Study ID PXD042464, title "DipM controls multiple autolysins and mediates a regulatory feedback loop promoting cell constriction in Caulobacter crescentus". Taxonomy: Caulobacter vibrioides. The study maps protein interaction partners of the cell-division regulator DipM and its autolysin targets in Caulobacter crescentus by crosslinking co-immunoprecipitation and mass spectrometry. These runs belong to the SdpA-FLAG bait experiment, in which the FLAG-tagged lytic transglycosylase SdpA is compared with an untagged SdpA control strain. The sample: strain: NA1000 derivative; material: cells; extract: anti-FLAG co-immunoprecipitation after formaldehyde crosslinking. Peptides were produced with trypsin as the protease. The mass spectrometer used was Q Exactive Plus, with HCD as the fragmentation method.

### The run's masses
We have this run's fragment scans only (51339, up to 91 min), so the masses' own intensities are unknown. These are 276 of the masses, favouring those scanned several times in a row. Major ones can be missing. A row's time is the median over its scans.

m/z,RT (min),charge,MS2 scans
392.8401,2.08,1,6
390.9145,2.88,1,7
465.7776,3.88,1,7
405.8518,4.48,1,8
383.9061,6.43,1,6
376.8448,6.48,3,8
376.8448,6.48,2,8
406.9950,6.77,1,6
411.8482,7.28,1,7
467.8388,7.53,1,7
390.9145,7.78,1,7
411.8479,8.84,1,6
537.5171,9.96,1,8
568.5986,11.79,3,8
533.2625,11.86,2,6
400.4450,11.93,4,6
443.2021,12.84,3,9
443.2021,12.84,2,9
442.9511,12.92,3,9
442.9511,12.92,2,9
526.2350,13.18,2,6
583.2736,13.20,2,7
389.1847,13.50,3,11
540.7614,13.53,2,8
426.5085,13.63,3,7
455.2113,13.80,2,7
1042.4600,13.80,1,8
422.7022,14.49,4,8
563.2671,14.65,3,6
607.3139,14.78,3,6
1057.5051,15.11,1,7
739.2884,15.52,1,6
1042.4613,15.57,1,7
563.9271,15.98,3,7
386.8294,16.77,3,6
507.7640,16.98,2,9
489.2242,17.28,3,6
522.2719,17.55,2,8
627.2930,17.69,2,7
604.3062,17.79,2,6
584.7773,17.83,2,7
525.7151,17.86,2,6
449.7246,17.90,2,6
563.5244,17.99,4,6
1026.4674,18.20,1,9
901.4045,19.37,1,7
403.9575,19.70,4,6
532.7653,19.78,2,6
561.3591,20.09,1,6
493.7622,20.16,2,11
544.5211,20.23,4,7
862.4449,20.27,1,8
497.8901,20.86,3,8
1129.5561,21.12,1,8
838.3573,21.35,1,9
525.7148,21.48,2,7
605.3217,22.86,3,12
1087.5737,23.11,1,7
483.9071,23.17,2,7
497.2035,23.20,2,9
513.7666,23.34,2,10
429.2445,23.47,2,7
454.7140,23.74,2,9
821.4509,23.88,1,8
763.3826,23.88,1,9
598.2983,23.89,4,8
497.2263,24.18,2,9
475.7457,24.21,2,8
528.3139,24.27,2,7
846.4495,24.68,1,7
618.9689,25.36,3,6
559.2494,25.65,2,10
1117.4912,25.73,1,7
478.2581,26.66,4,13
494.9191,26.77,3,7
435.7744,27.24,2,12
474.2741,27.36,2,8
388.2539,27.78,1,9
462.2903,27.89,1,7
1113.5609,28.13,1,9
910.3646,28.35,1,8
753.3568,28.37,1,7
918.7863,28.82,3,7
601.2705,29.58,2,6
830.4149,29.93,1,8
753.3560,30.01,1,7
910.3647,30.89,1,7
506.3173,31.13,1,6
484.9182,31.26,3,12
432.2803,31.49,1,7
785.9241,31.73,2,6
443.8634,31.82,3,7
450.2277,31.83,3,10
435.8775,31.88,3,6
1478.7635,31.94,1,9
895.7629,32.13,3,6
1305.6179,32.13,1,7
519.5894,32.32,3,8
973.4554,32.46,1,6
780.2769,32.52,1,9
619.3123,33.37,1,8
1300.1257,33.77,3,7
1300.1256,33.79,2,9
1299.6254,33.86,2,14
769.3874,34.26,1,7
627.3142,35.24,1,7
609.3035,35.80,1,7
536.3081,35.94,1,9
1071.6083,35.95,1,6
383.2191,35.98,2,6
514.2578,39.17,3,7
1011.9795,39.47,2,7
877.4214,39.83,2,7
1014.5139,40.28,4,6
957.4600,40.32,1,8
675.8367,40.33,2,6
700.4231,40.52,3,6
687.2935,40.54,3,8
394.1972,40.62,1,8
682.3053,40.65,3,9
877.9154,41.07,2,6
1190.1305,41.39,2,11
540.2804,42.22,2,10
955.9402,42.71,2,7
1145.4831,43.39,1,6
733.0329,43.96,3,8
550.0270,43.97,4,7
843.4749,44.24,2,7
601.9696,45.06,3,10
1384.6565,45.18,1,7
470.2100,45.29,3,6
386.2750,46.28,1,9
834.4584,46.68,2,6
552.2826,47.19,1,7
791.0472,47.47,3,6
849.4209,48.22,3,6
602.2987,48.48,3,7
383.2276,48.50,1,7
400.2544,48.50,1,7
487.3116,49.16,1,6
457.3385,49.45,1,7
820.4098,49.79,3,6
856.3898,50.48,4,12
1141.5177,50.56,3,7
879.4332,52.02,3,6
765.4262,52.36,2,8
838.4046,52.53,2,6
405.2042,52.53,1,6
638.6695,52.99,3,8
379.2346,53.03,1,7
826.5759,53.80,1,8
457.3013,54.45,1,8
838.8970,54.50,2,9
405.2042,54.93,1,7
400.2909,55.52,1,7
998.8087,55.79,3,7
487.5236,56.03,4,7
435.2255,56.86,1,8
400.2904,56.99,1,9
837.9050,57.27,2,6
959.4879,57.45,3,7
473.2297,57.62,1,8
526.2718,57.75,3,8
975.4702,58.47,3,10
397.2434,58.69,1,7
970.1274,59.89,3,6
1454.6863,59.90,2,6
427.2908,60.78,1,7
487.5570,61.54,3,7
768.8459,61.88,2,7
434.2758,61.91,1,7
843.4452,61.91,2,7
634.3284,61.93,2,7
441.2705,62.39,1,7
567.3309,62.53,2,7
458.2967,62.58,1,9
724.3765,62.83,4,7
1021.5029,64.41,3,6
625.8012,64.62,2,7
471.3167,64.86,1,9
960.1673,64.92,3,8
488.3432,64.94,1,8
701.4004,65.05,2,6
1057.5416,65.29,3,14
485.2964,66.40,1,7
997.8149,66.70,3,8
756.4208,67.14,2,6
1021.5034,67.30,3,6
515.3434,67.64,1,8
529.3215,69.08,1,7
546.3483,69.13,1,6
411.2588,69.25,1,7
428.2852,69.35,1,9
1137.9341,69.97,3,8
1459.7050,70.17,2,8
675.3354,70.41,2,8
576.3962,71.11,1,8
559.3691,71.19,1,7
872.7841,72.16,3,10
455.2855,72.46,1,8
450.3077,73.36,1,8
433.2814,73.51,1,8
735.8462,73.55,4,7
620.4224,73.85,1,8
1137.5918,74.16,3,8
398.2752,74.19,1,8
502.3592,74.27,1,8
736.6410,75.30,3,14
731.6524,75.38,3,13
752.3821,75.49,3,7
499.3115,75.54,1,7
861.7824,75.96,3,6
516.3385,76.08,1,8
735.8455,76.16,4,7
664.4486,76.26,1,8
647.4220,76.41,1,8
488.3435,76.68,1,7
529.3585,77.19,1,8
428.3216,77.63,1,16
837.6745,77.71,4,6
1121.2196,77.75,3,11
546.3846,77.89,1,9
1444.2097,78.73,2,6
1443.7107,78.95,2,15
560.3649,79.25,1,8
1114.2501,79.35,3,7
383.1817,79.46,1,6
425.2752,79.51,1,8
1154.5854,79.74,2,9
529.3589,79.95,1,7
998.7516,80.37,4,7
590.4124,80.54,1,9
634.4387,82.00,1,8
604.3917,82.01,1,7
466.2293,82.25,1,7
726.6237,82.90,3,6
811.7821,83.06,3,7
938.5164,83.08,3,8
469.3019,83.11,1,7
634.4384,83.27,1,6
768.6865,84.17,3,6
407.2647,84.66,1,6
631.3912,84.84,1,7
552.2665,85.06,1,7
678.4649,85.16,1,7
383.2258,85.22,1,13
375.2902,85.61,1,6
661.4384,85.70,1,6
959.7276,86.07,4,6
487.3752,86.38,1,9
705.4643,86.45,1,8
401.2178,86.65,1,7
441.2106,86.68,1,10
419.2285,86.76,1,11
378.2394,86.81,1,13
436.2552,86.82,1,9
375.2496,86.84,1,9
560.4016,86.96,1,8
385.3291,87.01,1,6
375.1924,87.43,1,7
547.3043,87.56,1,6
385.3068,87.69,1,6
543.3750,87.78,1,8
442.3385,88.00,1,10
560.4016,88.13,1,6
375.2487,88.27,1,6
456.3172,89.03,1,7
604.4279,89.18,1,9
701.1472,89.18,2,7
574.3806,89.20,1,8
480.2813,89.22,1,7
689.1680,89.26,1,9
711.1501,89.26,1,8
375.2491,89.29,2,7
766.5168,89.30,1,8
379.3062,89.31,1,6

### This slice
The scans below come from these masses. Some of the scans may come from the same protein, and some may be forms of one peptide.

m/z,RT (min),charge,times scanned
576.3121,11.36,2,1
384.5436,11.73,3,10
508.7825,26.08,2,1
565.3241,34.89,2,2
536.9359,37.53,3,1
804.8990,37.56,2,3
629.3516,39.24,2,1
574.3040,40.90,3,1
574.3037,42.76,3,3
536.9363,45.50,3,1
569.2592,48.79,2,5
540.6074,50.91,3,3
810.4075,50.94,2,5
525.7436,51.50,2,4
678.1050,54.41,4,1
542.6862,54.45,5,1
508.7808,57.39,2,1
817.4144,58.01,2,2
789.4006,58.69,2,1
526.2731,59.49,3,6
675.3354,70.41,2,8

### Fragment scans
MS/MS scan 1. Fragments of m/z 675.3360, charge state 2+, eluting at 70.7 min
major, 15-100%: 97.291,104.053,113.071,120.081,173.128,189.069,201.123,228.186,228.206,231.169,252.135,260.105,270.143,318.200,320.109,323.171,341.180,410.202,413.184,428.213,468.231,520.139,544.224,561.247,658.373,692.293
Putative peptide: GMMQLMPATASLV
Probability: 99%
Alternatives: none
Protein: Soluble lytic murein transglycosylase SdpA (sdpA, A0A0H3C7P1)
Fragment ions: 104.053 (immonium M) | 189.069 (b2) | 231.169 (y2) | 252.135 (int PAT-H2O) | 270.143 (int PAT) | 318.200 (y3) | 320.109 (b3) | 341.180 (int PATA) | 428.213 (int PATAS) | 544.224 (b5-NH3) | 561.247 (b5) | 658.373 (y7) | 692.293 (b6)

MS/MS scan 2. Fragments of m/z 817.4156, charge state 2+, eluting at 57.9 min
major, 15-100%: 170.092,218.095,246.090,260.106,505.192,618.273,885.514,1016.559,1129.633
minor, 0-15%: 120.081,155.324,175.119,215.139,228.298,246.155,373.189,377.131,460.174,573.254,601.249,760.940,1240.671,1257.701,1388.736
Putative peptide: (cam)-GMMQLMPATASLVAR
Probability: 45%
Alternatives: GM(cam)MQLMPATASLVAR (prob. 25%)
The doubt is over which residue is modified.
Protein: Soluble lytic murein transglycosylase SdpA (sdpA, A0A0H3C7P1), if the peptide is right
Fragment ions (first sequence): 175.119 (y1) | 218.095 (a2) | 246.090 (b2) | 246.155 (y2) | 260.106 (int MQ) | 373.189 (int MQL) | 377.131 (b3) | 505.192 (b4) | 601.249 (b5-NH3) | 618.273 (b5) | 885.514 (y9) | 1016.559 (y10) | 1129.633 (y11) | 1240.671 (y12-NH3) | 1257.701 (y12) | 1388.736 (y13)

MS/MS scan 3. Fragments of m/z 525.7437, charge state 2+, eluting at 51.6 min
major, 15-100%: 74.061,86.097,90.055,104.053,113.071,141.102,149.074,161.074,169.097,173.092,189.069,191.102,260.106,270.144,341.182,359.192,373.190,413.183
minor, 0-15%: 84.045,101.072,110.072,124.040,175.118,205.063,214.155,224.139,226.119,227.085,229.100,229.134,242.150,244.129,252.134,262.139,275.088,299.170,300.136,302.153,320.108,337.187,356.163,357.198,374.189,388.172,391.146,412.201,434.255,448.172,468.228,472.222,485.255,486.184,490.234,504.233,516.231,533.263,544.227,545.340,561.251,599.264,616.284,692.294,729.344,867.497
Against scan 1, this peptide measures about 299.18 Da lighter. Shared peaks include that scan's b2, b3, b5 and b6. Shifted by that mass: that scan's y7 to 359.192 (y4 here).
Putative peptide: GMMQLMPATA
Probability: 99%
Alternatives: none
Protein: Soluble lytic murein transglycosylase SdpA (sdpA, A0A0H3C7P1)
Fragment ions: 74.061 (immonium T) | 84.045 (immonium Q-NH3) | 86.097 (immonium L/I) | 90.055 (y1) | 101.072 (immonium Q) | 104.053 (immonium M) | 141.102 (int PA-CO) | 161.074 (a2) | 169.097 (int PA) | 173.092 (y2-H2O) | 189.069 (b2) | 191.102 (y2) | 214.155 (int QL-CO) | 229.100 (int MP) | 242.150 (int QL) | 244.129 (y3-H2O) | 252.134 (int PAT-H2O) | 260.106 (int MQ) | 262.139 (y3) | 270.144 (int PAT) | 300.136 (int MPA) | 320.108 (b3) | 341.182 (y4-H2O) | 359.192 (y4) | 373.190 (int MQL) | 391.146 (int MMQ) | 448.172 (b4) | 472.222 (y5-H2O) | 490.234 (y5) | 504.233 (int MMQL) | 544.227 (b5-NH3) | 561.251 (b5) | 692.294 (b6)

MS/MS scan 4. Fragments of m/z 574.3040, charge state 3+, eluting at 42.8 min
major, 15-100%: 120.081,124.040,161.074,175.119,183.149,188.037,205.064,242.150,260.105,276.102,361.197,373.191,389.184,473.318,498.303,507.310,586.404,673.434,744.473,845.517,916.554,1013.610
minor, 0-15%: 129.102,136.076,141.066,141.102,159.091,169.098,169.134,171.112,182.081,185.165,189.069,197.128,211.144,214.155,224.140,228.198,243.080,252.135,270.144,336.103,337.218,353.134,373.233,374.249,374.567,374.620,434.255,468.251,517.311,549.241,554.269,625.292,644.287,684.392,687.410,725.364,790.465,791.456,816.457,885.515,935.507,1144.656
Putative peptide: GM(ox)MQLMPATASLVARK
Probability: 90%
Alternatives: GMM(ox)QLMPATASLVARK (prob. 10%)
The doubt is over which residue is modified.
Protein: Soluble lytic murein transglycosylase SdpA (sdpA, A0A0H3C7P1)
Fragment ions (first sequence): 129.102 (y1-H2O) | 141.066 (b2-CH4SO) | 141.102 (int PA-CO) | 169.098 (int PA) | 171.112 (int VA) | 205.064 (b2) | 214.155 (int QL-CO) | 242.150 (int QL) | 252.135 (int PAT-H2O) | 260.105 (int MQ) | 270.144 (int PAT) | 336.103 (b3) | 337.218 (y6^2+) | 373.191 (int MQL) | 374.249 (y3) | 473.318 (y4) | 498.303 (y10-H2O^2+) | 507.310 (y10^2+) | 586.404 (y5) | 644.287 (b6-CH4SO) | 673.434 (y6) | 684.392 (y13-H2O^2+) | 744.473 (y7) | 845.517 (y8) | 916.554 (y9) | 1013.610 (y10) | 1144.656 (y11)

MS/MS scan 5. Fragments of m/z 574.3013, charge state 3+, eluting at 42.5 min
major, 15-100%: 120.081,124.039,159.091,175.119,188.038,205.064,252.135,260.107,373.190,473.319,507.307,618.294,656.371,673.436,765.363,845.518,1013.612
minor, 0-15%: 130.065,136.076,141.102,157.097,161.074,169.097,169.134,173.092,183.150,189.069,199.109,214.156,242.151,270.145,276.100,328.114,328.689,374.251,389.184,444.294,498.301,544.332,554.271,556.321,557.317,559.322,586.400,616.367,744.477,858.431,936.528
Same precursor as scan 4 and at about the same time. Recurring here: scan 4's y3, y4, y5, y6, y7, y8, y10 and y10^2+.
Putative peptide: GM(ox)MQLMPATASLVARK
Probability: 85%
Alternatives: GMM(ox)QLMPATASLVARK (prob. 10%); GMMQLM(ox)PATASLVARK (prob. 5%)
The doubt is over which residue is modified.
Protein: Soluble lytic murein transglycosylase SdpA (sdpA, A0A0H3C7P1)
Fragment ions (first sequence): 205.064 (b2) | 252.135 (int PAT-H2O) | 270.145 (int PAT) | 373.190 (int MQL) | 374.251 (y3) | 473.319 (y4) | 498.301 (y10-H2O^2+) | 507.307 (y10^2+) | 586.400 (y5) | 673.436 (y6) | 744.477 (y7) | 845.518 (y8) | 1013.612 (y10)
Likely interfering peptide: KGDMSVFVSDPDGLVR (3+), giving 175.119 (y1) | 444.294 (y4) | 559.322 (y5) | 618.294 (b6) | 656.371 (y6) | 765.363 (b7) | 858.431 (y8)

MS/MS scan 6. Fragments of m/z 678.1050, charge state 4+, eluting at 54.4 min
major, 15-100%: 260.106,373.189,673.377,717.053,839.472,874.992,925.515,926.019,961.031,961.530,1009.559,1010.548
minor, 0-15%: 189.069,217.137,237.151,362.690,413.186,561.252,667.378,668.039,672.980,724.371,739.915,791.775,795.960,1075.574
Putative peptide: GMMQLMPATASLVARKLGEPHSIDR
Probability: 90%
Alternatives: none
Protein: Soluble lytic murein transglycosylase SdpA (sdpA, A0A0H3C7P1)
Fragment ions: 189.069 (b2) | 260.106 (int MQ) | 362.690 (y6^2+) | 373.189 (int MQL) | 561.252 (b5) | 673.377 (y19^3+) | 717.053 (y20^3+) | 724.371 (y6) | 795.960 (y14^2+) | 839.472 (y15^2+) | 874.992 (y16^2+) | 925.515 (y17^2+) | 926.019 (y17^2+ isotope) | 961.031 (y18^2+) | 961.530 (y18^2+ isotope) | 1009.559 (y19^2+)

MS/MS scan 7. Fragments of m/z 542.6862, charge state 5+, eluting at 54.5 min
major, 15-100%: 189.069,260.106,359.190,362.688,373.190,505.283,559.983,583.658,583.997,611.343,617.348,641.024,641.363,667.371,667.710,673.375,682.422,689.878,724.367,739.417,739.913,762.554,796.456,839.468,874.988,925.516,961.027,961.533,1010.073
Same neutral mass as scan 6, in a different charge state and at about the same time. Recurring here: scan 6's b2, y6, y6^2+, y15^2+, y16^2+, y17^2+, y18^2+ and y19^3+.
Putative peptide: GMMQLMPATASLVARKLGEPHSIDR
Probability: 90%
Alternatives: none
Protein: Soluble lytic murein transglycosylase SdpA (sdpA, A0A0H3C7P1)
Fragment ions: 189.069 (b2) | 260.106 (int MQ) | 362.688 (y6^2+) | 373.190 (int MQL) | 559.983 (y15^3+) | 583.658 (y16^3+) | 583.997 (y16^3+ isotope) | 617.348 (y17^3+) | 641.024 (y18^3+) | 641.363 (y18^3+ isotope) | 673.375 (y19^3+) | 689.878 (y12^2+) | 724.367 (y6) | 739.417 (y13^2+) | 739.913 (y13^2+ isotope) | 839.468 (y15^2+) | 874.988 (y16^2+) | 925.516 (y17^2+) | 961.027 (y18^2+)

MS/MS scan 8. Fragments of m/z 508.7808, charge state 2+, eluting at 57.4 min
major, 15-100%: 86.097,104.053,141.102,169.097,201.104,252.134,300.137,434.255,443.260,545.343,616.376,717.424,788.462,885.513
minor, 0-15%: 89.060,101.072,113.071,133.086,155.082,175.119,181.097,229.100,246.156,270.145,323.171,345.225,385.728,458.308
Putative peptide: MPATASLVAR
Probability: 99%
Alternatives: none
Protein: Soluble lytic murein transglycosylase SdpA (sdpA, A0A0H3C7P1)
Fragment ions: 86.097 (immonium L/I) | 104.053 (immonium M) | 141.102 (int PA-CO) | 169.097 (int PA) | 175.119 (y1) | 201.104 (a2) | 229.100 (b2) | 246.156 (y2) | 252.134 (int PAT-H2O) | 270.145 (int PAT) | 300.137 (b3) | 345.225 (y3) | 385.728 (y8-H2O^2+) | 434.255 (y9-H2O^2+) | 443.260 (y9^2+) | 458.308 (y4) | 545.343 (y5) | 616.376 (y6) | 717.424 (y7) | 788.462 (y8) | 885.513 (y9)

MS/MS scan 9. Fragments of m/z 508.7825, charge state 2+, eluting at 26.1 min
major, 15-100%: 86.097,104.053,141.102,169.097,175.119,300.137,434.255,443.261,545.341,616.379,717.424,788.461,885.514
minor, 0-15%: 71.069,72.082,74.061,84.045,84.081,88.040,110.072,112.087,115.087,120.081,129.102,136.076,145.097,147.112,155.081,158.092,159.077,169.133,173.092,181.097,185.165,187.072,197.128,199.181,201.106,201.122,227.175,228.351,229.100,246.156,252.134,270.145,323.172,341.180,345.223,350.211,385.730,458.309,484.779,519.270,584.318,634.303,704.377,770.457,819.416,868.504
The same precursor as scan 8, but 31 min earlier. The peaks in common include that scan's y3, y4, y5, y6, y7, y8, y9 and y9^2+.
Putative peptide: MPATASLVAR
Probability: 99%
Alternatives: none
Protein: Soluble lytic murein transglycosylase SdpA (sdpA, A0A0H3C7P1)
Fragment ions: 72.082 (immonium V) | 74.061 (immonium T) | 86.097 (immonium L/I) | 104.053 (immonium M) | 112.087 (immonium R-NH3) | 141.102 (int PA-CO) | 145.097 (int AT-CO) | 155.081 (int AT-H2O) | 158.092 (y1-NH3) | 159.077 (int AS) | 169.097 (int PA) | 173.092 (int AT) | 175.119 (y1) | 201.106 (a2) | 201.122 (int SL) | 229.100 (b2) | 246.156 (y2) | 252.134 (int PAT-H2O) | 270.145 (int PAT) | 300.137 (b3) | 341.180 (int PATA) | 345.223 (y3) | 350.211 (y7-H2O^2+) | 385.730 (y8-H2O^2+) | 434.255 (y9-H2O^2+) | 443.261 (y9^2+) | 458.309 (y4) | 545.341 (y5) | 616.379 (y6) | 717.424 (y7) | 770.457 (y8-H2O) | 788.461 (y8) | 885.514 (y9)

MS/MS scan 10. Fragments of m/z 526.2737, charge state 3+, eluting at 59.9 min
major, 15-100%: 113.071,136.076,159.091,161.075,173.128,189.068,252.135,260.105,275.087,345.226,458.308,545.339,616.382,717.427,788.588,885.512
Relative to scan 1, this peptide measures about 227.14 Da heavier. Recurring here: scan 1's b2. Moved by the same mass: scan 1's y2 to 458.308 (y4 here), y3 to 545.339 (y5 here), y7 to 885.512 (y9 here).
Putative peptide: GMMQLMPATASLVAR
Probability: 99%
Alternatives: none
Protein: Soluble lytic murein transglycosylase SdpA (sdpA, A0A0H3C7P1)
Fragment ions: 161.075 (a2) | 189.068 (b2) | 260.105 (int MQ) | 345.226 (y3) | 458.308 (y4) | 545.339 (y5) | 616.382 (y6) | 717.427 (y7) | 885.512 (y9)

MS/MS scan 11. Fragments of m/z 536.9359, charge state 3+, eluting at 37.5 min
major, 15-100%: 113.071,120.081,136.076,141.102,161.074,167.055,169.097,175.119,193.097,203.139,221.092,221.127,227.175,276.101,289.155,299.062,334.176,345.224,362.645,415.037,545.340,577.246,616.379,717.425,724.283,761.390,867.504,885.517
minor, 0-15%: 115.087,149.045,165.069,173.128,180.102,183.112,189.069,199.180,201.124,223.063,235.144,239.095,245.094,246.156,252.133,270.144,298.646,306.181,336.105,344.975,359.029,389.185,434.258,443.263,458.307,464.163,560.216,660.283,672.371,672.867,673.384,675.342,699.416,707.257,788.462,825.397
Relative to scan 10, this peptide measures about 31.99 Da heavier. Recurring here: scan 10's b2, y3, y4, y5, y6, y7 and y9.
Putative peptide: GMM(ox)QLM(ox)PATASLVAR
Probability: 95%
Alternatives: none
Protein: Soluble lytic murein transglycosylase SdpA (sdpA, A0A0H3C7P1)
Fragment ions: 161.074 (a2) | 175.119 (y1) | 189.069 (b2) | 246.156 (y2) | 252.133 (int PAT-H2O) | 270.144 (int PAT) | 336.105 (b3) | 345.224 (y3) | 389.185 (int M(ox)QL) | 434.258 (y9-H2O^2+) | 443.263 (y9^2+) | 458.307 (y4) | 464.163 (b4) | 545.340 (y5) | 560.216 (b5-NH3) | 577.246 (b5) | 616.379 (y6) | 660.283 (b6-CH4SO) | 699.416 (y7-H2O) | 707.257 (b6-NH3) | 717.425 (y7) | 724.283 (b6) | 788.462 (y8) | 867.504 (y9-H2O) | 885.517 (y9)

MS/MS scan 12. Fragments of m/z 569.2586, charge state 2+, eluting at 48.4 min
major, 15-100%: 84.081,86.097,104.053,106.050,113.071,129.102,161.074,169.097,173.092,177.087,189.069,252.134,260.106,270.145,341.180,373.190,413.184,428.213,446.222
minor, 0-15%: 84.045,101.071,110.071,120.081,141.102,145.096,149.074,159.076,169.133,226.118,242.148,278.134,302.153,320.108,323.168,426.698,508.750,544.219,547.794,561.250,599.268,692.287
Against scan 3, this peptide measures about 87.03 Da heavier. Recurring here: that scan's b2, b3, b5 and b6. Shifted by that mass: scan 3's y1 to 177.087 (y2 here), y2 to 278.134 (y3 here), y4 to 446.222 (y5 here).
Putative peptide: GMMQLMPATAS
Probability: 99%
Alternatives: none
Protein: Soluble lytic murein transglycosylase SdpA (sdpA, A0A0H3C7P1)
Fragment ions: 84.045 (immonium Q-NH3) | 86.097 (immonium L/I) | 101.071 (immonium Q) | 104.053 (immonium M) | 106.050 (y1) | 141.102 (int PA-CO) | 145.096 (int AT-CO) | 159.076 (y2-H2O) | 161.074 (a2) | 169.097 (int PA) | 173.092 (int AT) | 177.087 (y2) | 189.069 (b2) | 242.148 (int QL) | 252.134 (int PAT-H2O) | 260.106 (int MQ) | 270.145 (int PAT) | 278.134 (y3) | 320.108 (b3) | 341.180 (int PATA) | 373.190 (int MQL) | 428.213 (y5-H2O) | 446.222 (y5) | 544.219 (b5-NH3) | 561.250 (b5) | 692.287 (b6)

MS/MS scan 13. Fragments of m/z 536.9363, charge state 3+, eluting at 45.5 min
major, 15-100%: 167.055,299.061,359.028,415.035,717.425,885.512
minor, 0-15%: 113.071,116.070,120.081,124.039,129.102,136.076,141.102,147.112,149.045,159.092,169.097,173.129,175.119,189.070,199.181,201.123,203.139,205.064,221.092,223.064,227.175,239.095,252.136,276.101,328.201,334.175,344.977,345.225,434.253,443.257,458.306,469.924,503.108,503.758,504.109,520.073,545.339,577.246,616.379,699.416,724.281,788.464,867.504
The same precursor as scan 11, but 8 min later. A modification may sit on another residue here, which would move the fragments between the two sites. Recurring here: scan 11's y3, y4, y5, y6, y7, y8, y9 and y9^2+.
Putative peptide: GM(ox)MQLM(ox)PATASLVAR
Probability: 70%
Alternatives: GMM(ox)QLM(ox)PATASLVAR (prob. 25%)
The doubt is over which residue is modified.
Protein: Soluble lytic murein transglycosylase SdpA (sdpA, A0A0H3C7P1)
Fragment ions (first sequence): 175.119 (y1) | 205.064 (b2) | 328.201 (y3-NH3) | 345.225 (y3) | 434.253 (y9-H2O^2+) | 443.257 (y9^2+) | 458.306 (y4) | 545.339 (y5) | 577.246 (b5) | 616.379 (y6) | 699.416 (y7-H2O) | 717.425 (y7) | 724.281 (b6) | 788.464 (y8) | 867.504 (y9-H2O) | 885.512 (y9)

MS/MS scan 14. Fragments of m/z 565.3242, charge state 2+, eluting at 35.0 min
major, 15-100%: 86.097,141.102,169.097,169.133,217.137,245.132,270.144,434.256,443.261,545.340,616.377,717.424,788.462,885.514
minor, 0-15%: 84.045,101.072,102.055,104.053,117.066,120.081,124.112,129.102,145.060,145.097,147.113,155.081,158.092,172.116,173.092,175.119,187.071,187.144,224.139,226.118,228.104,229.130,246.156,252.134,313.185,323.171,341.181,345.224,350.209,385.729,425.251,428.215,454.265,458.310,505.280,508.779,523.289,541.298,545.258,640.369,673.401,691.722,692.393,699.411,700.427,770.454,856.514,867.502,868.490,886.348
Compared with scan 9, the neutral mass is about 113.08 Da heavier. The peaks in common include that scan's y3, y4, y5, y6, y7, y8, y9 and y9^2+.
Putative peptide: LMPATASLVAR
Probability: 99%
Alternatives: none
Protein: Soluble lytic murein transglycosylase SdpA (sdpA, A0A0H3C7P1)
Fragment ions: 86.097 (immonium L/I) | 104.053 (immonium M) | 141.102 (int PA-CO) | 145.097 (int AT-CO) | 155.081 (int AT-H2O) | 158.092 (y1-NH3) | 169.097 (int PA) | 173.092 (int AT) | 175.119 (y1) | 217.137 (a2) | 229.130 (y2-NH3) | 245.132 (b2) | 246.156 (y2) | 252.134 (int PAT-H2O) | 270.144 (int PAT) | 341.181 (int PATA) | 345.224 (y3) | 350.209 (y7-H2O^2+) | 385.729 (y8-H2O^2+) | 428.215 (int PATAS) | 434.256 (y9-H2O^2+) | 443.261 (y9^2+) | 458.310 (y4) | 508.779 (y10^2+) | 541.298 (int PATASL) | 545.340 (y5) | 616.377 (y6) | 699.411 (y7-H2O) | 717.424 (y7) | 770.454 (y8-H2O) | 788.462 (y8) | 867.502 (y9-H2O) | 868.490 (y9-NH3) | 885.514 (y9)

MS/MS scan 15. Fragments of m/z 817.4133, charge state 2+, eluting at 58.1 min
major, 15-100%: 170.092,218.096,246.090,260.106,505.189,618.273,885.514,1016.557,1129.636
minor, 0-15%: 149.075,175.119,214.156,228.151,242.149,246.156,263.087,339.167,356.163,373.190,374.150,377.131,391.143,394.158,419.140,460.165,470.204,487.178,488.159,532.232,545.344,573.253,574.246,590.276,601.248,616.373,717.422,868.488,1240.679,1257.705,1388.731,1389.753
Putative peptide: (cam)-GMMQLMPATASLVAR
Probability: 35%
Alternatives: GM(cam)MQLMPATASLVAR (prob. 35%)
The doubt is over which residue is modified.
Protein: Soluble lytic murein transglycosylase SdpA (sdpA, A0A0H3C7P1), if the peptide is right
Fragment ions (first sequence): 175.119 (y1) | 214.156 (int QL-CO) | 218.096 (a2) | 242.149 (int QL) | 246.090 (b2) | 246.156 (y2) | 260.106 (int MQ) | 263.087 (int MM) | 373.190 (int MQL) | 377.131 (b3) | 487.178 (b4-H2O) | 488.159 (b4-NH3) | 505.189 (b4) | 545.344 (y5) | 590.276 (a5) | 601.248 (b5-NH3) | 616.373 (y6) | 618.273 (b5) | 717.422 (y7) | 868.488 (y9-NH3) | 885.514 (y9) | 1016.557 (y10) | 1129.636 (y11) | 1240.679 (y12-NH3) | 1257.705 (y12) | 1388.731 (y13)

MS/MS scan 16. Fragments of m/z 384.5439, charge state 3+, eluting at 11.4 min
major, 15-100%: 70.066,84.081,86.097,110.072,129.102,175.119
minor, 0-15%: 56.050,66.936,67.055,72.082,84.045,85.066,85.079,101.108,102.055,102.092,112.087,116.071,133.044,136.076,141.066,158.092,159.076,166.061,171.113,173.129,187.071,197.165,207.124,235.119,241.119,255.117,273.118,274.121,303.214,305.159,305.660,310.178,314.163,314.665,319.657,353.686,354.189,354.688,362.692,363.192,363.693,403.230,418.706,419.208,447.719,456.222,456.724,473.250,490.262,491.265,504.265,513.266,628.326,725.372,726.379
Putative peptide: KLGEPHSIDR
Probability: 99%
Alternatives: none
Protein: Soluble lytic murein transglycosylase SdpA (sdpA, A0A0H3C7P1)
Fragment ions: 70.066 (immonium P) | 84.045 (immonium E-H2O) | 84.081 (immonium K-NH3) | 86.097 (immonium L/I) | 101.108 (a1) | 102.055 (immonium E) | 110.072 (immonium H) | 112.087 (immonium R-NH3) | 158.092 (y1-NH3) | 175.119 (y1) | 273.118 (y2-NH3) | 305.159 (y5-H2O^2+) | 314.163 (y5^2+) | 353.686 (y6-H2O^2+) | 362.692 (y6^2+) | 403.230 (y3) | 490.262 (y4)

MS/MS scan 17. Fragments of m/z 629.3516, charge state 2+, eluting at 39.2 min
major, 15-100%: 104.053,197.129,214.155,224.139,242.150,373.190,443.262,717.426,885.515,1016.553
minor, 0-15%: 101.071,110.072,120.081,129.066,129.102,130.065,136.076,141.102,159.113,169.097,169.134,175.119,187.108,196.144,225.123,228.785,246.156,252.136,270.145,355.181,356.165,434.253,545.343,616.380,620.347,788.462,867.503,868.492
Relative to scan 14, this peptide measures about 128.05 Da heavier. Shared peaks include that scan's y1, y2, y5, y6, y7, y8, y9 and y9^2+. Shifted by that mass: that scan's b2 to 373.190 (b3 here).
Putative peptide: QLMPATASLVAR
Probability: 99%
Alternatives: none
Protein: Soluble lytic murein transglycosylase SdpA (sdpA, A0A0H3C7P1)
Fragment ions: 101.071 (a1) | 104.053 (immonium M) | 141.102 (int PA-CO) | 169.097 (int PA) | 175.119 (y1) | 214.155 (a2) | 224.139 (b2-H2O) | 225.123 (b2-NH3) | 242.150 (b2) | 246.156 (y2) | 252.136 (int PAT-H2O) | 270.145 (int PAT) | 355.181 (b3-H2O) | 356.165 (b3-NH3) | 373.190 (b3) | 434.253 (y9-H2O^2+) | 443.262 (y9^2+) | 545.343 (y5) | 616.380 (y6) | 620.347 (precursor-H2O^2+) | 717.426 (y7) | 788.462 (y8) | 867.503 (y9-H2O) | 868.492 (y9-NH3) | 885.515 (y9) | 1016.553 (y10)

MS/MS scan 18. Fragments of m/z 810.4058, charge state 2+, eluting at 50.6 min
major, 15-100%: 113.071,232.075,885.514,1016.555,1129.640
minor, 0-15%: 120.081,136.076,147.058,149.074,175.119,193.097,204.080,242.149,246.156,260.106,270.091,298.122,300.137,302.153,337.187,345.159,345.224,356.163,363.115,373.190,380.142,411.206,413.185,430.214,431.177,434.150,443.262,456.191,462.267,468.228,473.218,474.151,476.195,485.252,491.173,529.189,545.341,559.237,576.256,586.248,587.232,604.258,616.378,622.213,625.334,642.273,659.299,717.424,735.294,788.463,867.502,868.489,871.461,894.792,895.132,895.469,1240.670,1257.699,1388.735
Compared with scan 10, the neutral mass is about 43.00 Da heavier. The peaks in common include that scan's y3, y5, y6, y7 and y9.
Putative peptide: (carb)-GMMQLMPATASLVAR
Probability: 70%
Alternatives: none
Protein: Soluble lytic murein transglycosylase SdpA (sdpA, A0A0H3C7P1), if the peptide is right
Fragment ions: 175.119 (y1) | 204.080 (a2) | 232.075 (b2) | 242.149 (int QL) | 246.156 (y2) | 260.106 (int MQ) | 300.137 (int MPA) | 345.224 (y3) | 363.115 (b3) | 373.190 (int MQL) | 443.262 (y9^2+) | 474.151 (b4-NH3) | 491.173 (b4) | 545.341 (y5) | 586.248 (b5-H2O) | 587.232 (b5-NH3) | 604.258 (b5) | 616.378 (y6) | 717.424 (y7) | 735.294 (b6) | 788.463 (y8) | 867.502 (y9-H2O) | 868.489 (y9-NH3) | 885.514 (y9) | 1016.555 (y10) | 1129.640 (y11) | 1240.670 (y12-NH3) | 1257.699 (y12) | 1388.735 (y13)

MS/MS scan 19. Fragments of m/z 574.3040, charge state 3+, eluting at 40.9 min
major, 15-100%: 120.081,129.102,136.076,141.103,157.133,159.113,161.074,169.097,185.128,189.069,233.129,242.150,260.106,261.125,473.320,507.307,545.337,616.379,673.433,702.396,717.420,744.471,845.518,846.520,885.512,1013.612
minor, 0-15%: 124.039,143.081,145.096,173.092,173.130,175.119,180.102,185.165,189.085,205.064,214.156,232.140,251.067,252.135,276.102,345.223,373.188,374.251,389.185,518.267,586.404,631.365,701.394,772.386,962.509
The same precursor as scan 4, but 2 min earlier. A modification may sit on another residue here, which would move the fragments between the two sites. The peaks in common include that scan's y3, y4, y5, y6, y7, y8, y10 and y10^2+.
Putative peptide: GMMQLM(ox)PATASLVARK
Probability: 90%
Alternatives: GMM(ox)QLMPATASLVARK (prob. 5%)
The doubt is over which residue is modified.
Protein: Soluble lytic murein transglycosylase SdpA (sdpA, A0A0H3C7P1)
Fragment ions (first sequence): 129.102 (y1-H2O) | 161.074 (a2) | 189.069 (b2) | 373.188 (int MQL) | 374.251 (y3) | 389.185 (int QLM(ox)) | 473.320 (y4) | 507.307 (y10^2+) | 586.404 (y5) | 673.433 (y6) | 701.394 (y13^2+) | 744.471 (y7) | 845.518 (y8) | 1013.612 (y10)

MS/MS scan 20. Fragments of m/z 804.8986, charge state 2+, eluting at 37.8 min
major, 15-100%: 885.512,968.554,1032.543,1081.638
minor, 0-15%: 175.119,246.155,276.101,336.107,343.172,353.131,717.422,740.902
The same neutral mass as scan 11, at another charge and at about the same time. The peaks in common include scan 11's b3, y1, y2, y7 and y9.
Putative peptide: GMM(ox)QLM(ox)PATASLVAR
Probability: 55%
Alternatives: GM(ox)MQLM(ox)PATASLVAR (prob. 35%)
The doubt is over which residue is modified.
Protein: Soluble lytic murein transglycosylase SdpA (sdpA, A0A0H3C7P1)
Fragment ions (first sequence): 175.119 (y1) | 246.155 (y2) | 276.101 (int M(ox)Q) | 336.107 (b3) | 717.422 (y7) | 885.512 (y9) | 968.554 (y10-CH4SO) | 1032.543 (y10) | 1081.638 (y11-CH4SO)

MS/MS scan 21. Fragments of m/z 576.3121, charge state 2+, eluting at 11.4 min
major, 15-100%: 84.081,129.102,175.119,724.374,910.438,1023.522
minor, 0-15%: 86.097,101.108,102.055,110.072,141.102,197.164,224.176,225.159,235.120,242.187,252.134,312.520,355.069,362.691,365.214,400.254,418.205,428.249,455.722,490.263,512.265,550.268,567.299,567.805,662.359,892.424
The same neutral mass as scan 16, at another charge and at about the same time. Shared peaks include that scan's y1, y4 and y6^2+.
Putative peptide: KLGEPHSIDR
Probability: 99%
Alternatives: none
Protein: Soluble lytic murein transglycosylase SdpA (sdpA, A0A0H3C7P1)
Fragment ions: 84.081 (immonium K-NH3) | 86.097 (immonium L/I) | 101.108 (a1) | 102.055 (immonium E) | 110.072 (immonium H) | 175.119 (y1) | 224.176 (b2-H2O) | 225.159 (b2-NH3) | 235.120 (int PH) | 242.187 (b2) | 362.691 (y6^2+) | 400.254 (a4) | 418.205 (y7-H2O^2+) | 428.249 (b4) | 455.722 (y8^2+) | 490.263 (y4) | 512.265 (y9^2+) | 662.359 (b6) | 724.374 (y6) | 892.424 (y8-H2O) | 910.438 (y8) | 1023.522 (y9)

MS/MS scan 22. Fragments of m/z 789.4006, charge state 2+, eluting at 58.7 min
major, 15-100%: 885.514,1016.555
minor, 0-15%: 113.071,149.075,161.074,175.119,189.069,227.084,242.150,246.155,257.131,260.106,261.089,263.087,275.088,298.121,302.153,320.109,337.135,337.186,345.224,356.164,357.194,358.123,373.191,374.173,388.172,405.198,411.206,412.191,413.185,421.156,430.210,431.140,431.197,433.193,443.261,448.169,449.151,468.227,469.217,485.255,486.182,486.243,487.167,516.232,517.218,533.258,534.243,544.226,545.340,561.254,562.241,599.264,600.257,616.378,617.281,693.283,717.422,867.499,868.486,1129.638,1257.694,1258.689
Putative peptide: GMMQLMPATASLVAR as its M+1 isotope
Probability: 45%
Alternatives: GMMQ(deam)LMPATASLVAR (prob. 45%)
Either deamidation, or the instrument picked a heavier isotope.
Protein: Soluble lytic murein transglycosylase SdpA (sdpA, A0A0H3C7P1)
Fragment ions (first sequence): 161.074 (a2) | 175.119 (y1) | 189.069 (b2) | 242.150 (int QL) | 246.155 (y2) | 260.106 (int MQ) | 263.087 (int MM) | 320.109 (b3) | 345.224 (y3) | 373.191 (int MQL) | 431.140 (b4-NH3) | 443.261 (y9^2+) | 448.169 (b4) | 533.258 (a5) | 544.226 (b5-NH3) | 545.340 (y5) | 561.254 (b5) | 616.378 (y6) | 717.422 (y7) | 867.499 (y9-H2O) | 868.486 (y9-NH3) | 885.514 (y9) | 1016.555 (y10) | 1129.638 (y11) | 1257.694 (y12) | 1258.689 (y12 isotope)

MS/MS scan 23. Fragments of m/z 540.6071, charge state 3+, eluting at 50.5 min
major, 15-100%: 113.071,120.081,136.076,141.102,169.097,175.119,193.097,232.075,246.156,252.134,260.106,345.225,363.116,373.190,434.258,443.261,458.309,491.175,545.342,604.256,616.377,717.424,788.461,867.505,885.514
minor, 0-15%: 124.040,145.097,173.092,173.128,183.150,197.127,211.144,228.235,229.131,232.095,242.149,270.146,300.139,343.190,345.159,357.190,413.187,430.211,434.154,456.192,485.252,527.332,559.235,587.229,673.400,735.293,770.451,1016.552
Compared with scan 10, the neutral mass is about 43.00 Da heavier. The peaks in common include scan 10's y3, y4, y5, y6, y7 and y9. Moved by the same mass: that scan's b2 to 232.075.
Putative peptide: (carb)-GMMQLMPATASLVAR
Probability: 85%
Alternatives: none
Protein: Soluble lytic murein transglycosylase SdpA (sdpA, A0A0H3C7P1)
Fragment ions: 141.102 (int PA-CO) | 145.097 (int AT-CO) | 169.097 (int PA) | 173.092 (int AT) | 175.119 (y1) | 229.131 (y2-NH3) | 232.075 (b2) | 242.149 (int QL) | 246.156 (y2) | 252.134 (int PAT-H2O) | 260.106 (int MQ) | 270.146 (int PAT) | 300.139 (int MPA) | 345.225 (y3) | 363.116 (b3) | 373.190 (int MQL) | 434.258 (y9-H2O^2+) | 443.261 (y9^2+) | 458.309 (y4) | 491.175 (b4) | 527.332 (y5-H2O) | 545.342 (y5) | 587.229 (b5-NH3) | 604.256 (b5) | 616.377 (y6) | 717.424 (y7) | 735.293 (b6) | 770.451 (y8-H2O) | 788.461 (y8) | 867.505 (y9-H2O) | 885.514 (y9) | 1016.552 (y10)

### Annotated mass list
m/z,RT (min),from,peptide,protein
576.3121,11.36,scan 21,KLGEPHSIDR,sdpA
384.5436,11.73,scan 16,KLGEPHSIDR,sdpA
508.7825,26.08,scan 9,MPATASLVAR,sdpA
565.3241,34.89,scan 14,LMPATASLVAR,sdpA
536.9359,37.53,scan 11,GMM(ox)QLM(ox)PATASLVAR,sdpA
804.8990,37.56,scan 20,GMM(ox)QLM(ox)PATASLVAR (site uncertain),sdpA
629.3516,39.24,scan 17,QLMPATASLVAR,sdpA
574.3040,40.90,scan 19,GMMQLM(ox)PATASLVARK (site uncertain),sdpA
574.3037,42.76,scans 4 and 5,GM(ox)MQLMPATASLVARK (site uncertain),sdpA
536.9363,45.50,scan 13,GM(ox)MQLM(ox)PATASLVAR (site uncertain),sdpA
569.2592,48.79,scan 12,GMMQLMPATAS,sdpA
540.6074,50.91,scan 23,(carb)-GMMQLMPATASLVAR,sdpA
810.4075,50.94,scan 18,(carb)-GMMQLMPATASLVAR (uncertain),"sdpA, if the peptide is right"
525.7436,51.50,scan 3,GMMQLMPATA,sdpA
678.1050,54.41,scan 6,GMMQLMPATASLVARKLGEPHSIDR,sdpA
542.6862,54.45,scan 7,GMMQLMPATASLVARKLGEPHSIDR,sdpA
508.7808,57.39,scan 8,MPATASLVAR,sdpA
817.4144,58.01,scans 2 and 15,(cam)-GMMQLMPATASLVAR (only a guess),"sdpA, if the peptide is right"
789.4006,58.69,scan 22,GMMQLMPATASLVAR as its M+1 isotope (uncertain),sdpA
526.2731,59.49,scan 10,GMMQLMPATASLVAR,sdpA
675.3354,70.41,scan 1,GMMQLMPATASLV,sdpA

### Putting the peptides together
- Scans 1, 3, 4, 5, 6, 7, 8, 9, 10, 11, 12, 13, 14, 16, 17, 19, 20, 21, 22 and 23: 10 peptides of Soluble lytic murein transglycosylase SdpA (sdpA, A0A0H3C7P1). These scans cover residues 554-578 of its 699 residues. Scans 2, 15 and 18 may belong here too.